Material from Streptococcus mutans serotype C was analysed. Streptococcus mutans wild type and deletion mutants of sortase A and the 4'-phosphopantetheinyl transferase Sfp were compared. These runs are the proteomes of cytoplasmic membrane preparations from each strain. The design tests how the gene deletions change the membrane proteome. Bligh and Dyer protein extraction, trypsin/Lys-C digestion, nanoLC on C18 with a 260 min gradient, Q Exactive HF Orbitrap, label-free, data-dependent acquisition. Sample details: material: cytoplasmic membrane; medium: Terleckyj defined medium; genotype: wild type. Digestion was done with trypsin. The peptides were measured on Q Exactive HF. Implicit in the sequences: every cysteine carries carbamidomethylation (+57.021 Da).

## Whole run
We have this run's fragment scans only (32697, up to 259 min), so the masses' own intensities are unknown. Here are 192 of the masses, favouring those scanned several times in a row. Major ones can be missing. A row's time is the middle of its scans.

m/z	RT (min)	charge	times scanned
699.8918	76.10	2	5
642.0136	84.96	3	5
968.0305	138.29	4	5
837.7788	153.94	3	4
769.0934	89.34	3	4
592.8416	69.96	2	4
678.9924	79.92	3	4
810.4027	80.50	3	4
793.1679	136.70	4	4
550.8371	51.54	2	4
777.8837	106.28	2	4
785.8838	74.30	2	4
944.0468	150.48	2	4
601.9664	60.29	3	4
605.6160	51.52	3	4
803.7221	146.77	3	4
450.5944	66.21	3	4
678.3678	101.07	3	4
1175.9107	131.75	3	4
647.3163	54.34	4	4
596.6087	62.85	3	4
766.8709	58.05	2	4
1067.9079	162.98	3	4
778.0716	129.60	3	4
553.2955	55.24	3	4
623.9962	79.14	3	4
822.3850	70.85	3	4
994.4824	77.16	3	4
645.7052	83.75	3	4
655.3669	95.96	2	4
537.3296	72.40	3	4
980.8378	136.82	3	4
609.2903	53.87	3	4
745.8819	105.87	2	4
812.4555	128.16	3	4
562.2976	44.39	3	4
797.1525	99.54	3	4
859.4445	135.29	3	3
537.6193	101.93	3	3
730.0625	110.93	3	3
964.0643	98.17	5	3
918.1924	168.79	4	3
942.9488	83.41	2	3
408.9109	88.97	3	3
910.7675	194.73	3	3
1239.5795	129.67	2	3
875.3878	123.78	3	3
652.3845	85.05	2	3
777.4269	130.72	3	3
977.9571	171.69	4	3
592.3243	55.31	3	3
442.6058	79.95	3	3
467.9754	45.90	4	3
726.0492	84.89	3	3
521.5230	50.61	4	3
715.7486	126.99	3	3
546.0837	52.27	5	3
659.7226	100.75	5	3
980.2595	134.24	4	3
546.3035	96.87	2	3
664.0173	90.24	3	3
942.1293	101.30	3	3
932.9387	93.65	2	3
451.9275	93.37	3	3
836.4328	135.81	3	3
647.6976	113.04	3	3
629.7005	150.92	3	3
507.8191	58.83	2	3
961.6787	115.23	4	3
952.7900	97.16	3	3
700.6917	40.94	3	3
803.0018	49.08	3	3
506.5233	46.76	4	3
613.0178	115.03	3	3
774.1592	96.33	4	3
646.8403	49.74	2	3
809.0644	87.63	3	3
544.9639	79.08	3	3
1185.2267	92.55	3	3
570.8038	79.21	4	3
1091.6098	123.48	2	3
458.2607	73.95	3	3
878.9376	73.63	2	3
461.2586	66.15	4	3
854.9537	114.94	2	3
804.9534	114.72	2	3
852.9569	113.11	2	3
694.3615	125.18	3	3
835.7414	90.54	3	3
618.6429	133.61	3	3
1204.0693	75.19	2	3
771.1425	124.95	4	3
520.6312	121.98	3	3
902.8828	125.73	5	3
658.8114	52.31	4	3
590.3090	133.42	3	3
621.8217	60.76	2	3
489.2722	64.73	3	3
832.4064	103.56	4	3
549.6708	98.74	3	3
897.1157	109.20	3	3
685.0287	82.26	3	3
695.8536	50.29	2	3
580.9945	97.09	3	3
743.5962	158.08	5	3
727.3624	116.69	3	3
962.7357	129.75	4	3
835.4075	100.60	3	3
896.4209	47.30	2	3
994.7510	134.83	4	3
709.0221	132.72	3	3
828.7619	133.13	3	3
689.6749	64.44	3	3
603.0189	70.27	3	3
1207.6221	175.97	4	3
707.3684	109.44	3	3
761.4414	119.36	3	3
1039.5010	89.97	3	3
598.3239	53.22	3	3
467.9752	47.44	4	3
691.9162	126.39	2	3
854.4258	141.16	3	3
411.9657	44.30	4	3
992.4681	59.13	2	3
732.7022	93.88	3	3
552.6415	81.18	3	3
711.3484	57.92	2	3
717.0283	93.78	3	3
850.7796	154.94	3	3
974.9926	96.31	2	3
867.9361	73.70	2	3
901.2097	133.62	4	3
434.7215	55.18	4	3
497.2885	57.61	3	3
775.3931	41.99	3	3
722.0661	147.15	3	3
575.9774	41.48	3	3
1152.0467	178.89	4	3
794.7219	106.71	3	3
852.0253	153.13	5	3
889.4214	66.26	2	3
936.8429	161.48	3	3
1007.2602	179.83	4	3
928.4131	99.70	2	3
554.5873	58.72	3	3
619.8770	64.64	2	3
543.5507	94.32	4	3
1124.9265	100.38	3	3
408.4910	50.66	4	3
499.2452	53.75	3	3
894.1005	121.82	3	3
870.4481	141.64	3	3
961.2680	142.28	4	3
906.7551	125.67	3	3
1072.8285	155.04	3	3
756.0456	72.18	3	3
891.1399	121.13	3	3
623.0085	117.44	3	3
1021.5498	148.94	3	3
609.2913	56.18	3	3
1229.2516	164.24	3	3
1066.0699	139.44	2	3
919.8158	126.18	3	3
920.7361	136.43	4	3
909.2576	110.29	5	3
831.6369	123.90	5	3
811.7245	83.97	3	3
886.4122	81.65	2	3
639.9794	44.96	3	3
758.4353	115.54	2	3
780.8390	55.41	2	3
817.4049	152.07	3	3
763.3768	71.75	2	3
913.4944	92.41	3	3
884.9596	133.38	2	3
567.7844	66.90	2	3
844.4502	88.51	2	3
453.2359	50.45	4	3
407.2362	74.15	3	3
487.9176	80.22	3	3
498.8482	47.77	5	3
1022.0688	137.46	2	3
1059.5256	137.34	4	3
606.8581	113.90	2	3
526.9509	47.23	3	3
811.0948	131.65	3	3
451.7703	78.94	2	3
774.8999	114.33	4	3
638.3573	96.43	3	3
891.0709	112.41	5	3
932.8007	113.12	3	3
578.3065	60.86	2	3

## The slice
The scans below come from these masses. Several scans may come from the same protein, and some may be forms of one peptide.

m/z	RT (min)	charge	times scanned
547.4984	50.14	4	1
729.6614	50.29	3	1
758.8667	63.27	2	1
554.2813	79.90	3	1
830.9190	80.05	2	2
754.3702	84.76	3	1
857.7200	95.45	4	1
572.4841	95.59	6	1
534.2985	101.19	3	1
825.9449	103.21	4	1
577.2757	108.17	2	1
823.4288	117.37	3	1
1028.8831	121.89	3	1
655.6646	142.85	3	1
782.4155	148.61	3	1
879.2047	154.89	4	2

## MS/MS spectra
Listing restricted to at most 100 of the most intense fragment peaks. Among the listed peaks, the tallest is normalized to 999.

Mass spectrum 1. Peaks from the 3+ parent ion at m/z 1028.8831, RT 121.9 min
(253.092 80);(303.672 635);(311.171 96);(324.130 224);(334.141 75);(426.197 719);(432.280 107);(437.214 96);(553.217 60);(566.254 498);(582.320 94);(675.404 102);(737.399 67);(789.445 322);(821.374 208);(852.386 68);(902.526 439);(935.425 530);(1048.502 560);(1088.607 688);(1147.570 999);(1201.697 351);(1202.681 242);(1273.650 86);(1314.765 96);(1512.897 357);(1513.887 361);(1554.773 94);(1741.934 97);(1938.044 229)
What each peak is: 432.280 [y4]; 675.404 [y7 +SGV]; 789.445 [y8 +N]; 902.526 [y9 +I]; 1088.607 [y10 +W]; 1201.697 [y11 +L]; 1314.765 [y12 +L]; 1512.897 [y14 +PT]; 1741.934 [y16 +ND]; 1938.044 [y18 +PV]; 253.092 [b2 +DH]; 324.130 [b3 +A]; 437.214 [b4 +I]; 566.254 [b5 +E]; 821.374 [b8 +PSA]; 935.425 [b9 +N]; 1048.502 [b10 +L]; 1147.570 [b11 +V]; 1202.681 [y23-H2O++]; 1554.773 [b15-H2O]; 311.171 [int(PVN)]; 426.197 [int(PVND)]; 582.320 [int(PSANLV)]
First choice: DHAIEPSANLVPVNDPTLLWINSGVATLK
Confidence in the match: confident

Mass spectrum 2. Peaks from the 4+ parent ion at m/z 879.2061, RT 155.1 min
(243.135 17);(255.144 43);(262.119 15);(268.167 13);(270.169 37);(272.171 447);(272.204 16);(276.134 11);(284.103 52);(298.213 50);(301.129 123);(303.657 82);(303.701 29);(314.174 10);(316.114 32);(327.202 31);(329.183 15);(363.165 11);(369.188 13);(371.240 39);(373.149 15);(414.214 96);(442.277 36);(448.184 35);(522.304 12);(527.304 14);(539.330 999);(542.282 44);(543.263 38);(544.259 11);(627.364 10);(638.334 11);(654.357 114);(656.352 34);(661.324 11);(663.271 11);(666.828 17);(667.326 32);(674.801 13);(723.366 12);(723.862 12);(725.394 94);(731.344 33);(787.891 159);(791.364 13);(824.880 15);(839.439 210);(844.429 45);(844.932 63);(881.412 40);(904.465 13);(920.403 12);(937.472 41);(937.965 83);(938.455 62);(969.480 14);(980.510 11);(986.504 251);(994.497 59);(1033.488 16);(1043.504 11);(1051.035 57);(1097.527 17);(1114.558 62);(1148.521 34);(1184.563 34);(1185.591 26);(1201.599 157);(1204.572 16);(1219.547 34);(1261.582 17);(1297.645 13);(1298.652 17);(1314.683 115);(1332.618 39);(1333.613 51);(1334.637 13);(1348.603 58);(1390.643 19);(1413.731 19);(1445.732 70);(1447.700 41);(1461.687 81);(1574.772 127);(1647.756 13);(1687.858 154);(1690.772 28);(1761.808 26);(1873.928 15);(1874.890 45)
What each peak is: 272.171 [y2 +PR]; 371.240 [y3 +V]; 442.277 [y4 +A]; 539.330 [y5 +P]; 270.169 [y5++]; 654.357 [y6 +D]; 725.394 [y7 +A]; 839.439 [y8 +N]; 986.504 [y9 +F]; 1114.558 [y10 +Q]; 1201.599 [y11 +S]; 1314.683 [y12 +L]; 1413.731 [y13 +V]; 298.213 [b3 +LLA]; 542.282 [b5 +ED]; 666.828 [b11++]; 1445.732 [b12 +I]; 723.366 [b12++]; 1574.772 [b13 +E]; 787.891 [b13++]; 1687.858 [b14 +I]; 844.429 [b14++]; 1873.928 [b15 +W]; 937.472 [b15++]; 994.497 [b16++ +N]; 1051.035 [b17++ +I]; 255.144 [y2-NH3]; 522.304 [y5-NH3]; 969.480 [y9-NH3]; 1097.527 [y10-NH3]; 1184.563 [y11-NH3]; 1297.645 [y12-NH3]; 243.135 [int(IE)]; 262.119 [int(FN)]; 268.167 [int(PAV)]; 276.134 [int(QF)]; 301.129 [int(WN)]; 316.114 [int(AED)]; 327.202 [int(NIV)]; 329.183 [int(LSQ)]; 363.165 [int(SQF)]; 414.214 [int(IWN)]; 448.184 [int(FNAD)]; 723.862 [b12++ isotope]; 844.932 [b14++ isotope]; 1298.652 [y12-NH3 isotope]
First choice: LLAEDIENDRYIEIWNIVLSQFNADPAVPR
Confidence in the match: confident

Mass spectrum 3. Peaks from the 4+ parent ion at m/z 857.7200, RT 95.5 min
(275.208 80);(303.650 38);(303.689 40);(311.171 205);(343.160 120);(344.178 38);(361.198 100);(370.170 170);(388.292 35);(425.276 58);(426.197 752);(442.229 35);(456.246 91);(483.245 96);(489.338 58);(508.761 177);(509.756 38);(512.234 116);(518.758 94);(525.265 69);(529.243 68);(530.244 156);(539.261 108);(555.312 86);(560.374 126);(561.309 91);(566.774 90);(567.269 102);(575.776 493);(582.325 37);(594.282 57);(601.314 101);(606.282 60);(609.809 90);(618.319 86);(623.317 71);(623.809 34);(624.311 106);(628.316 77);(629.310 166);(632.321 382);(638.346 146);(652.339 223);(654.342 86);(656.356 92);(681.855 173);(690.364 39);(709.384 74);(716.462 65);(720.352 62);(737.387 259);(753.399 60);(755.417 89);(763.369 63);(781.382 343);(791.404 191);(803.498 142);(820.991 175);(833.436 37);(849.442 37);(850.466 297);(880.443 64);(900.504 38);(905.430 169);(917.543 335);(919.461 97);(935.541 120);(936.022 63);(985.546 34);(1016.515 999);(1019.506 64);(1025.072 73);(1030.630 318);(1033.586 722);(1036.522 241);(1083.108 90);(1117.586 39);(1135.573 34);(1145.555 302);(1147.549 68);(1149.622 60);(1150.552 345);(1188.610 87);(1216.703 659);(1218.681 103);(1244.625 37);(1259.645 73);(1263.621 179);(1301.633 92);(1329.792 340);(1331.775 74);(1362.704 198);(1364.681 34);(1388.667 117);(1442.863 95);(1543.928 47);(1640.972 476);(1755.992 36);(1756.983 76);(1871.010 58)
What each peak is: 275.208 [y2 +KK]; 388.292 [y3 +L]; 489.338 [y4 +T]; 560.374 [y5 +A]; 716.462 [y7 +GV]; 803.498 [y8 +S]; 917.543 [y9 +N]; 1030.630 [y10 +I]; 1216.703 [y11 +W]; 1329.792 [y12 +L]; 1442.863 [y13 +L]; 1543.928 [y14 +T]; 1640.972 [y15 +P]; 820.991 [y15++]; 1755.992 [y16 +D]; 935.541 [y17++ +N]; 1033.586 [y19++ +PV]; 1083.108 [y20++ +V]; 539.261 [b5]; 652.339 [b6 +I]; 781.382 [b7 +E]; 483.245 [b9++ +PS]; 1036.522 [b10 +A]; 518.758 [b10++]; 1150.552 [b11 +N]; 575.776 [b11++]; 1263.621 [b12 +L]; 632.321 [b12++]; 1362.704 [b13 +V]; 681.855 [b13++]; 900.504 [y9-NH3]; 1025.072 [y19-NH3++]; 763.369 [b7-H2O]; 509.756 [b10-H2O++]; 566.774 [b11-H2O++]; 567.269 [b11-NH3++]; 623.317 [b12-H2O++]; 623.809 [b12-NH3++]; 311.171 [int(PVN)]; 370.170 [int(PSAN)]; 425.276 [int(PTLL)]; 426.197 [int(PVND)]; 582.325 [int(PSANLV)]; 1756.983 [y16 isotope]
First choice: SKDHAIEPSANLVPVNDPTLLWINSGVATLKK
Confidence in the match: confident

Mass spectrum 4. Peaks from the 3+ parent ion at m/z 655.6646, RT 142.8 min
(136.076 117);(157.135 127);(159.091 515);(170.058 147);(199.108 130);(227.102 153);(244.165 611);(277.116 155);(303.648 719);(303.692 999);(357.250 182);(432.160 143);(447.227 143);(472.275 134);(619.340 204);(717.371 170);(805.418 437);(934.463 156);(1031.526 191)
What each peak is: 244.165 [y2 +PK]; 357.250 [y3 +L]; 472.275 [y4 +D]; 619.340 [y5 +F]; 805.418 [y6 +W]; 934.463 [b8]; 1031.526 [b9 +P]; 199.108 [int(PE-CO)]; 227.102 [int(PE)]; 277.116 [int(FE)]; 159.091 [imm(W)]
First choice: WGFELLTSPEWFDLPK
Confidence in the match: probable

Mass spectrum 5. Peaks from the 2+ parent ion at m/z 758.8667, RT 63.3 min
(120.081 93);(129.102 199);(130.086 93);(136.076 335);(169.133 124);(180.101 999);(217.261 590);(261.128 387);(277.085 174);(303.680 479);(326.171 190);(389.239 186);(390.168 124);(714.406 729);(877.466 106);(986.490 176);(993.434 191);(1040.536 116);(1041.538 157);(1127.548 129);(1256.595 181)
What each peak is: 389.239 [y3 +LEK]; 714.406 [y6 +PEV]; 877.466 [y7 +Y]; 1040.536 [y8 +Y]; 1127.548 [y9 +S]; 1256.595 [y10 +E]; 261.128 [b2 +IM(ox)]; 390.168 [b3 +E]; 129.102 [y1-H2O]; 130.086 [y1-NH3]; 326.171 [b3-CH4SO]; 277.085 [int(M(ox)E)]; 136.076 [imm(Y)]
First choice: IM(ox)ESYYPEVLEK
Confidence in the match: confident

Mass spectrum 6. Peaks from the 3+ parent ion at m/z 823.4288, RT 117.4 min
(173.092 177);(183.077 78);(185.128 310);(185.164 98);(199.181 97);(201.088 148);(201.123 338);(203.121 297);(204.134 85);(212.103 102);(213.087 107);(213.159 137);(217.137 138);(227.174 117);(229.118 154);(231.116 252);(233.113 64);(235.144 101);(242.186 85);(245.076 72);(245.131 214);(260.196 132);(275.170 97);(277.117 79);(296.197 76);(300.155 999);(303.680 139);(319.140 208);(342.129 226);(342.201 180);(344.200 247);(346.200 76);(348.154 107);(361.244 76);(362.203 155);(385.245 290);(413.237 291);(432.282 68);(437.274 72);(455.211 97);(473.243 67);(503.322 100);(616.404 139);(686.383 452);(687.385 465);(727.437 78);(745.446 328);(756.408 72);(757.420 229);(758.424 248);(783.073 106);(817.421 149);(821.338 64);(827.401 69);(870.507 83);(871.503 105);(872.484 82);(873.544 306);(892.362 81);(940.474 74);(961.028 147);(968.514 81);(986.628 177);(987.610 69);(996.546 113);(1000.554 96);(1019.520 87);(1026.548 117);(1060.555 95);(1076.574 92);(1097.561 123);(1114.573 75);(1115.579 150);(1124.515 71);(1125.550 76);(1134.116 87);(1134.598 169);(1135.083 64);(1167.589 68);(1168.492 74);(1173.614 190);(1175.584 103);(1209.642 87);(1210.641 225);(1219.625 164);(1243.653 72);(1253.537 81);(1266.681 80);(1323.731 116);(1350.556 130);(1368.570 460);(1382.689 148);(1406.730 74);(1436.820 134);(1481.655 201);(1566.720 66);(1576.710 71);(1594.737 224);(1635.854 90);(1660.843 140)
What each peak is: 260.196 [y2 +LK]; 361.244 [y3 +T]; 432.282 [y4 +A]; 503.322 [y5 +A]; 616.404 [y6 +I]; 745.446 [y7 +E]; 873.544 [y8 +K]; 437.274 [y8++]; 986.628 [y9 +L]; 1060.555 [y18++]; 1134.116 [y19++ +F]; 756.408 [y19+++]; 201.088 [b2 +EA]; 348.154 [b3 +F]; 1124.515 [b9]; 1253.537 [b10 +E]; 1368.570 [b11 +D]; 1481.655 [b12 +I]; 1594.737 [b13 +L]; 242.186 [y2-H2O]; 727.437 [y7-H2O]; 183.077 [b2-H2O]; 1350.556 [b11-H2O]; 1576.710 [b13-H2O]; 173.092 [a2]; 817.421 [precursor-NH3+++]; 342.201 [int(DIL)]
First choice: EAFEAYRQEEDILKEIAATLK picked at isotope +1
Confidence in the match: confident

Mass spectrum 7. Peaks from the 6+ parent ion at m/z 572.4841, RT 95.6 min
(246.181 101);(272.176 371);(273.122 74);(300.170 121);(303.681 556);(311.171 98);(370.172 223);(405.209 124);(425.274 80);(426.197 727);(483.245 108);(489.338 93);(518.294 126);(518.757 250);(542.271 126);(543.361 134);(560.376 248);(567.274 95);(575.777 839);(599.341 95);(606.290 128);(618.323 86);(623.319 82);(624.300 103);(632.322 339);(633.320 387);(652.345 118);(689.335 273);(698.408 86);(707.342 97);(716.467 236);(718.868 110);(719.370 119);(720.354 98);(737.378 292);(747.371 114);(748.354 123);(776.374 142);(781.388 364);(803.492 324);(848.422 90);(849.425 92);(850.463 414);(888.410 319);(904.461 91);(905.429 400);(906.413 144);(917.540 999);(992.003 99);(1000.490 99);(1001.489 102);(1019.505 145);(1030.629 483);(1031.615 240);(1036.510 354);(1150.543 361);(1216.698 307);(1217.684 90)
What each peak is: 489.338 [y4]; 560.376 [y5 +A]; 716.467 [y7 +GV]; 803.492 [y8 +S]; 917.540 [y9 +N]; 1030.629 [y10 +I]; 1216.698 [y11 +W]; 652.345 [b6]; 781.388 [b7 +E]; 483.245 [b9++ +PS]; 1036.510 [b10 +A]; 518.757 [b10++]; 1150.543 [b11 +N]; 575.777 [b11++]; 632.322 [b12++ +L]; 272.176 [y5-NH3++]; 567.274 [b11-NH3++]; 623.319 [b12-H2O++]; 273.122 [int(SAN)]; 300.170 [int(LW)]; 311.171 [int(PVN)]; 370.172 [int(PSAN)]; 425.274 [int(PTLL)]; 426.197 [int(PVND)]; 624.300 [int(PVNDPT)]
First choice: SKDHAIEPSANLVPVNDPTLLWINSGVATLKK picked at isotope +2
Confidence in the match: probable

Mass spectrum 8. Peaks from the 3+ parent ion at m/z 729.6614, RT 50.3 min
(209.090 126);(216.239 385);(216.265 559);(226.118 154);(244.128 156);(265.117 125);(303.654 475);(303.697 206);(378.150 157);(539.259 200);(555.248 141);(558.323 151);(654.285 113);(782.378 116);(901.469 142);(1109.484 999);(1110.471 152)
What each peak is: 539.259 [y4]; 654.285 [y5 +D]; 782.378 [y6 +K]; 1109.484 [y9 +PDD]; 555.248 [y9++]; 244.128 [b2 +DK]; 226.118 [b2-H2O]; 265.117 [int(TY)]
First choice: DKLYMTYYPDDKDSYNR
Confidence in the match: probable

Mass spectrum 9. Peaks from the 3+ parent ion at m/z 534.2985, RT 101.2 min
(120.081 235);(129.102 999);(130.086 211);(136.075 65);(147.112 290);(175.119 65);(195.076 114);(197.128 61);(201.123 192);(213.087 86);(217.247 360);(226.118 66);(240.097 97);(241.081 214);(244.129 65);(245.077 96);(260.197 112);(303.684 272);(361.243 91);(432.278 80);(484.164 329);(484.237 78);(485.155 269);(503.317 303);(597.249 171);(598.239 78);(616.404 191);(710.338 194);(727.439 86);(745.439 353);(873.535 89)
What each peak is: 147.112 [y1 +K]; 260.197 [y2 +L]; 361.243 [y3 +T]; 432.278 [y4 +A]; 503.317 [y5 +A]; 616.404 [y6 +I]; 745.439 [y7 +E]; 873.535 [y8 +K]; 129.102 [y1-H2O]; 130.086 [y1-NH3]; 727.439 [y7-H2O]; 240.097 [b2-H2O]; 241.081 [b2-NH3]; 484.164 [b4-H2O]; 485.155 [b4-NH3]; 597.249 [b5-H2O]; 598.239 [b5-NH3]; 710.338 [b6-H2O]; 484.237 [b8-H2O++]; 226.118 [int(AAT-H2O)]; 244.129 [int(AAT)]; 245.077 [int(ED)]
First choice: QEEDILKEIAATLK
Confidence in the match: confident

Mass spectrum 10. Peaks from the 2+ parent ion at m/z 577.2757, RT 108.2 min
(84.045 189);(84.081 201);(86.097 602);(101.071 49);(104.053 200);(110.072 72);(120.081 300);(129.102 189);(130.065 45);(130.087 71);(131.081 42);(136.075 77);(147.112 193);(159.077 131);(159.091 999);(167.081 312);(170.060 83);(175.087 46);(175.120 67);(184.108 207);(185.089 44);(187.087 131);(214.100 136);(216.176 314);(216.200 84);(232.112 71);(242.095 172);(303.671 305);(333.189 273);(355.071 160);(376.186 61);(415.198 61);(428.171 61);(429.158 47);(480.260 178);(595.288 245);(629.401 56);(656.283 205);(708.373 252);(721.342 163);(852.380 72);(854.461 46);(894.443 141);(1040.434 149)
What each peak is: 147.112 [y1 +K]; 333.189 [y2 +W]; 480.260 [y3 +F]; 595.288 [y4 +D]; 708.373 [y5 +L]; 894.443 [y6 +W]; 129.102 [y1-H2O]; 130.087 [y1-NH3]; 242.095 [b2-H2O]; 428.171 [b3-H2O]; 429.158 [b3-NH3]; 656.283 [b5-H2O]; 101.071 [a1]; 232.112 [a2]; 376.186 [int(LDF)]; 415.198 [int(WLD)]; 84.045 [imm(Q-NH3)]; 84.081 [imm(K-NH3)]; 86.097 [imm(L/I)]; 104.053 [imm(M)]; 120.081 [imm(F)]; 159.091 [imm(W)]
First choice: QMWLDFWK
Confidence in the match: probable

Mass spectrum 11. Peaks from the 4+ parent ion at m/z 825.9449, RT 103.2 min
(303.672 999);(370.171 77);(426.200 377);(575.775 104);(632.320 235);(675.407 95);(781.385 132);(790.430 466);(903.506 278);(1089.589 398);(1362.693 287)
Compared with scan 3, the neutral mass is about 127.10 Da lighter. Shared peaks include scan 3's b7, b11++, b12++ and b13. Moved by the same mass: scan 3's y9 to 790.430 (y8 here), y11 to 1089.589 (y10 here).
What each peak is: 675.407 [y7]; 790.430 [y8 +N(deam)]; 903.506 [y9 +I]; 1089.589 [y10 +W]; 781.385 [b7]; 575.775 [b11++]; 632.320 [b12++ +L]; 1362.693 [b13 +V]; 370.171 [int(PSAN)]; 426.200 [int(PVND)]
First choice: SKDHAIEPSANLVPVNDPTLLWIN(deam)SGVATLK
Confidence in the match: probable

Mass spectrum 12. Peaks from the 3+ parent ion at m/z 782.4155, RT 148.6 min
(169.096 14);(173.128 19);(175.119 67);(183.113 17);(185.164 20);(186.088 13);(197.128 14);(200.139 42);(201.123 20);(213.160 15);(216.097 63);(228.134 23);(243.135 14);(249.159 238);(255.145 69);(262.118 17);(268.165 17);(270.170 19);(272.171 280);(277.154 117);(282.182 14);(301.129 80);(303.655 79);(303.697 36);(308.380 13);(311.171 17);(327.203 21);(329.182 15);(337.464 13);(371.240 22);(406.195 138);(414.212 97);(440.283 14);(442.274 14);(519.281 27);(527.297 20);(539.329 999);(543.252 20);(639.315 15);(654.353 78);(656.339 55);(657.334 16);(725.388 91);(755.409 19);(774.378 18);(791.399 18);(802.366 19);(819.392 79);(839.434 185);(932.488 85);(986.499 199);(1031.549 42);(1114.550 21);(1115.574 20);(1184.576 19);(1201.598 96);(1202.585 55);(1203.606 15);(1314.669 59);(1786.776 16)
Against scan 2, the neutral mass is about 1168.57 Da lighter. Shared peaks include scan 2's y5++, y6, y7, y8, y9, y10, y11 and y12. Moved by the same mass: that scan's b12 to 277.154 (b2 here), b13 to 406.195 (b3 here), b14 to 519.281 (b4 here).
What each peak is: 175.119 [y1 +R]; 272.171 [y2 +P]; 371.240 [y3 +V]; 442.274 [y4 +A]; 539.329 [y5 +P]; 270.170 [y5++]; 654.353 [y6 +D]; 725.388 [y7 +A]; 839.434 [y8 +N]; 986.499 [y9 +F]; 1114.550 [y10 +Q]; 1201.598 [y11 +S]; 1314.669 [y12 +L]; 277.154 [b2 +YI]; 406.195 [b3 +E]; 519.281 [b4 +I]; 819.392 [b6 +WN]; 932.488 [b7 +I]; 1031.549 [b8 +V]; 255.145 [y2-NH3]; 1184.576 [y11-NH3]; 755.409 [y14-NH3++]; 802.366 [b6-NH3]; 249.159 [a2]; 169.096 [int(PA)]; 173.128 [int(LS-CO)]; 183.113 [int(LS-H2O)]; 185.164 [int(IV-CO)]; 186.088 [int(NA)]; 197.128 [int(VP)]; 200.139 [int(NI-CO)]; 201.123 [int(LS)]; 213.160 [int(IV)]; 216.097 [int(SQ)]; 228.134 [int(NI)]; 243.135 [int(IE)]; 262.118 [int(FN)]; 268.165 [int(PAV)]; 301.129 [int(WN)]; 311.171 [int(LSQ-H2O)]; 327.203 [int(NIV)]; 329.182 [int(LSQ)]; 414.212 [int(IWN)]; 440.283 [int(NIVL)]; 527.297 [int(IWNI)]; 543.252 [int(EIWN)]
First choice: YIEIWNIVLSQFNADPAVPR
Confidence in the match: confident

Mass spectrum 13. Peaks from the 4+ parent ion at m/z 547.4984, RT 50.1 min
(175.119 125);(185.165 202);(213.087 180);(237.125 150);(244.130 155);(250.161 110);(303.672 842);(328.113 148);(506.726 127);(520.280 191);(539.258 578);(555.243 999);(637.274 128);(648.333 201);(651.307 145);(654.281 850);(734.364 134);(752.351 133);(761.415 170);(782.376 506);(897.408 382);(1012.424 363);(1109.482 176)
Same neutral mass as scan 8, at another charge and at about the same time. The peaks in common include that scan's b2, y4, y5, y6, y9 and y9++.
What each peak is: 175.119 [y1 +R]; 539.258 [y4 +SYN]; 654.281 [y5 +D]; 782.376 [y6 +K]; 897.408 [y7 +D]; 1012.424 [y8 +D]; 506.726 [y8++]; 1109.482 [y9 +P]; 555.243 [y9++]; 244.130 [b2 +DK]; 520.280 [b4 +LY]; 651.307 [b5 +M]; 752.351 [b6 +T]; 734.364 [b6-H2O]; 637.274 [b10-NH3++]; 213.087 [int(PD)]; 328.113 [int(PDD)]
First choice: DKLYMTYYPDDKDSYNR
Confidence in the match: confident

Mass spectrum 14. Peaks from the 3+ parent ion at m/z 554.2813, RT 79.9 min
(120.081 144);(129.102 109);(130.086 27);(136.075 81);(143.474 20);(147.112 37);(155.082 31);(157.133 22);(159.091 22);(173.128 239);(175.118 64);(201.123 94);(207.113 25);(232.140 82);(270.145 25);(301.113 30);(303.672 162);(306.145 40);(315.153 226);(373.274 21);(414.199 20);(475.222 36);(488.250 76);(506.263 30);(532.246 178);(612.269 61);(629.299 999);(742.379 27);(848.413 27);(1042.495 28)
What each peak is: 175.118 [y1 +R]; 232.140 [y2 +G]; 475.222 [y4 +NE]; 532.246 [y5 +G]; 629.299 [y6 +P]; 315.153 [y6++]; 742.379 [y7 +L]; 1042.495 [y11]; 201.123 [b2 +SL]; 506.263 [b5 +SFA]; 848.413 [b9]; 612.269 [y6-NH3]; 306.145 [y6-H2O++]; 270.145 [b3-H2O]; 488.250 [b5-H2O]; 173.128 [a2]; 155.082 [int(PG)]; 301.113 [int(GNE)]; 120.081 [imm(F)]
First choice: SLSFAIGDGALPGNEGR
Confidence in the match: confident

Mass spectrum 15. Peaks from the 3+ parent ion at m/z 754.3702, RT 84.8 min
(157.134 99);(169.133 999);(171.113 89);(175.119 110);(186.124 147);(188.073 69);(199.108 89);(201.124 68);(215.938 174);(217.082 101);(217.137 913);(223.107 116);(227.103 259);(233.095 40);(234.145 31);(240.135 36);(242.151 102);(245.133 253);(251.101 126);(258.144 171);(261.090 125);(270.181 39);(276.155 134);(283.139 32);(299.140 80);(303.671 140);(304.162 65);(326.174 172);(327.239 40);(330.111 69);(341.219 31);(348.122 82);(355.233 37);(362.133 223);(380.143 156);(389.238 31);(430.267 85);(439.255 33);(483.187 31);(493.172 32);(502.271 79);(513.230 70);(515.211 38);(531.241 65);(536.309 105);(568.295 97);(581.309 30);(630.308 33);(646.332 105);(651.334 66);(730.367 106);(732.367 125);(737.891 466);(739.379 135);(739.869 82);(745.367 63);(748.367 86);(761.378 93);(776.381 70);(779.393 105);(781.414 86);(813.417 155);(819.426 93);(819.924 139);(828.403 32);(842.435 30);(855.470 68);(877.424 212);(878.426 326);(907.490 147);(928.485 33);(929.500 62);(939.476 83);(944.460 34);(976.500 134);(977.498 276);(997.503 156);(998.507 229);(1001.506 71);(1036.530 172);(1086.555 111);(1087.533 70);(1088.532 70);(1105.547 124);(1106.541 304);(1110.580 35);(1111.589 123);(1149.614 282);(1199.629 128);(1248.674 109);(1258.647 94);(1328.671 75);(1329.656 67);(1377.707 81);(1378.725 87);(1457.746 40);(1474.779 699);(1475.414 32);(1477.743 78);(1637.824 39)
What each peak is: 276.155 [y2 +EK]; 389.238 [y3 +I]; 536.309 [y4 +F]; 651.334 [y5 +D]; 326.174 [y5++]; 779.393 [y6 +Q]; 907.490 [y7 +K]; 1036.530 [y8 +E]; 1149.614 [y9 +L]; 1248.674 [y10 +V]; 1377.707 [y11 +E]; 1474.779 [y12 +P]; 737.891 [y12++]; 1637.824 [y13 +Y]; 819.426 [y13++]; 944.460 [y15++ +SY]; 245.133 [b2 +IM]; 258.144 [y2-H2O]; 761.378 [y6-H2O]; 1457.746 [y12-NH3]; 217.137 [a2]; 748.367 [precursor-H2O+++]; 330.111 [int(MES-H2O)]; 348.122 [int(MES)]; 362.133 [int(ESY-H2O)]; 380.143 [int(ESY)]; 439.255 [int(PEVL)]; 568.295 [int(PEVLE)]; 819.924 [y13++ isotope]
First choice: IMESYYPEVLEKQDFIEK
Confidence in the match: confident

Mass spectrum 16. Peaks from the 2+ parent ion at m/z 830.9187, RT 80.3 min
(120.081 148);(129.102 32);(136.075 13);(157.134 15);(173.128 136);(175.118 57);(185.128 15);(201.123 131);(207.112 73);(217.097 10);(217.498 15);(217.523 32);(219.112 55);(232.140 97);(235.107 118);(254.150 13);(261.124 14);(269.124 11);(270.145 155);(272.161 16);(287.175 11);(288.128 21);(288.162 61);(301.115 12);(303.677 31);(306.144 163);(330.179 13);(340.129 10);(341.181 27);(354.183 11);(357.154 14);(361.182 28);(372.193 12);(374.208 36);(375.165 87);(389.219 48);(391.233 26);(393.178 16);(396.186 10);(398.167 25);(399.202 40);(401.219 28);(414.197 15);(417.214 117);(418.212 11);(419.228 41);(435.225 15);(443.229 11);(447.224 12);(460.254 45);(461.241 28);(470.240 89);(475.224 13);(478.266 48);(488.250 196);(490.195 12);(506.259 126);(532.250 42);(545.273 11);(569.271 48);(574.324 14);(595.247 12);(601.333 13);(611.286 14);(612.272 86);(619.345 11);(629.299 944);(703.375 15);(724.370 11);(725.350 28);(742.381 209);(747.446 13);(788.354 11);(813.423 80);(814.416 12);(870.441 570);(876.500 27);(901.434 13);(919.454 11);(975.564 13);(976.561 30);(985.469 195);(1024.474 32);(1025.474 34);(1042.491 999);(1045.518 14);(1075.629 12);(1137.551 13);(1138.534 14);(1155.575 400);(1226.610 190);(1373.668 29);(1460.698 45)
Same neutral mass as scan 14, at another charge and at about the same time. Recurring here: scan 14's b5, y1, y2, y4, y5, y6, y7 and y11.
What each peak is: 175.118 [y1 +R]; 232.140 [y2 +G]; 361.182 [y3 +E]; 475.224 [y4 +N]; 532.250 [y5 +G]; 629.299 [y6 +P]; 742.381 [y7 +L]; 813.423 [y8 +A]; 870.441 [y9 +G]; 985.469 [y10 +D]; 1042.491 [y11 +G]; 1155.575 [y12 +I]; 1226.610 [y13 +A]; 1373.668 [y14 +F]; 1460.698 [y15 +S]; 201.123 [b2 +SL]; 435.225 [b4 +SF]; 506.259 [b5 +A]; 619.345 [b6 +I]; 919.454 [b10]; 611.286 [y6-H2O]; 612.272 [y6-NH3]; 724.370 [y7-H2O]; 725.350 [y7-NH3]; 1024.474 [y11-H2O]; 1025.474 [y11-NH3]; 1137.551 [y12-H2O]; 270.145 [b3-H2O]; 417.214 [b4-H2O]; 488.250 [b5-H2O]; 601.333 [b6-H2O]; 901.434 [b10-H2O]; 173.128 [a2]; 478.266 [a5]; 157.134 [int(AI-CO)]; 185.128 [int(AI)]; 207.112 [int(SF-CO)]; 217.097 [int(SF-H2O)]; 219.112 [int(FA)]; 235.107 [int(SF)]; 269.124 [int(PGN)]; 301.115 [int(GNE)]; 306.144 [int(SFA)]; 389.219 [int(FAIG)]; 398.167 [int(PGNE)]; 419.228 [int(LSFA)]; 120.081 [imm(F)]
First choice: SLSFAIGDGALPGNEGR
Confidence in the match: confident

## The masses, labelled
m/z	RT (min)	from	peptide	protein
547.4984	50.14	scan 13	DKLYMTYYPDDKDSYNR	alaS
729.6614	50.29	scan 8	DKLYMTYYPDDKDSYNR	alaS
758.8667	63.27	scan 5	IM(ox)ESYYPEVLEK	alaS
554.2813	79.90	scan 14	SLSFAIGDGALPGNEGR	alaS
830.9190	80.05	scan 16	SLSFAIGDGALPGNEGR	alaS
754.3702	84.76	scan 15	IMESYYPEVLEKQDFIEK	alaS
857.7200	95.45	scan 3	SKDHAIEPSANLVPVNDPTLLWINSGVATLKK	alaS
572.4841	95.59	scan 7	SKDHAIEPSANLVPVNDPTLLWINSGVATLKK picked at isotope +2	alaS
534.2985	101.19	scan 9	QEEDILKEIAATLK	a variant or close relative of alaS
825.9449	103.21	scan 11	SKDHAIEPSANLVPVNDPTLLWIN(deam)SGVATLK	alaS
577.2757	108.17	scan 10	QMWLDFWK	alaS
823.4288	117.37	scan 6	EAFEAYRQEEDILKEIAATLK picked at isotope +1	a variant or close relative of alaS
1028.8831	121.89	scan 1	DHAIEPSANLVPVNDPTLLWINSGVATLK	alaS
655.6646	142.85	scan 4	WGFELLTSPEWFDLPK	alaS
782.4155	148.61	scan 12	YIEIWNIVLSQFNADPAVPR	alaS
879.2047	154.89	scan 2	LLAEDIENDRYIEIWNIVLSQFNADPAVPR	alaS

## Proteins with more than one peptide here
- Scans 1, 2, 3, 4, 5, 6, 7, 8, 9, 10, 11, 12, 13, 14, 15 and 16: 13 peptides of Alanine--tRNA ligase (alaS, Q8CWY0) or of its close relatives.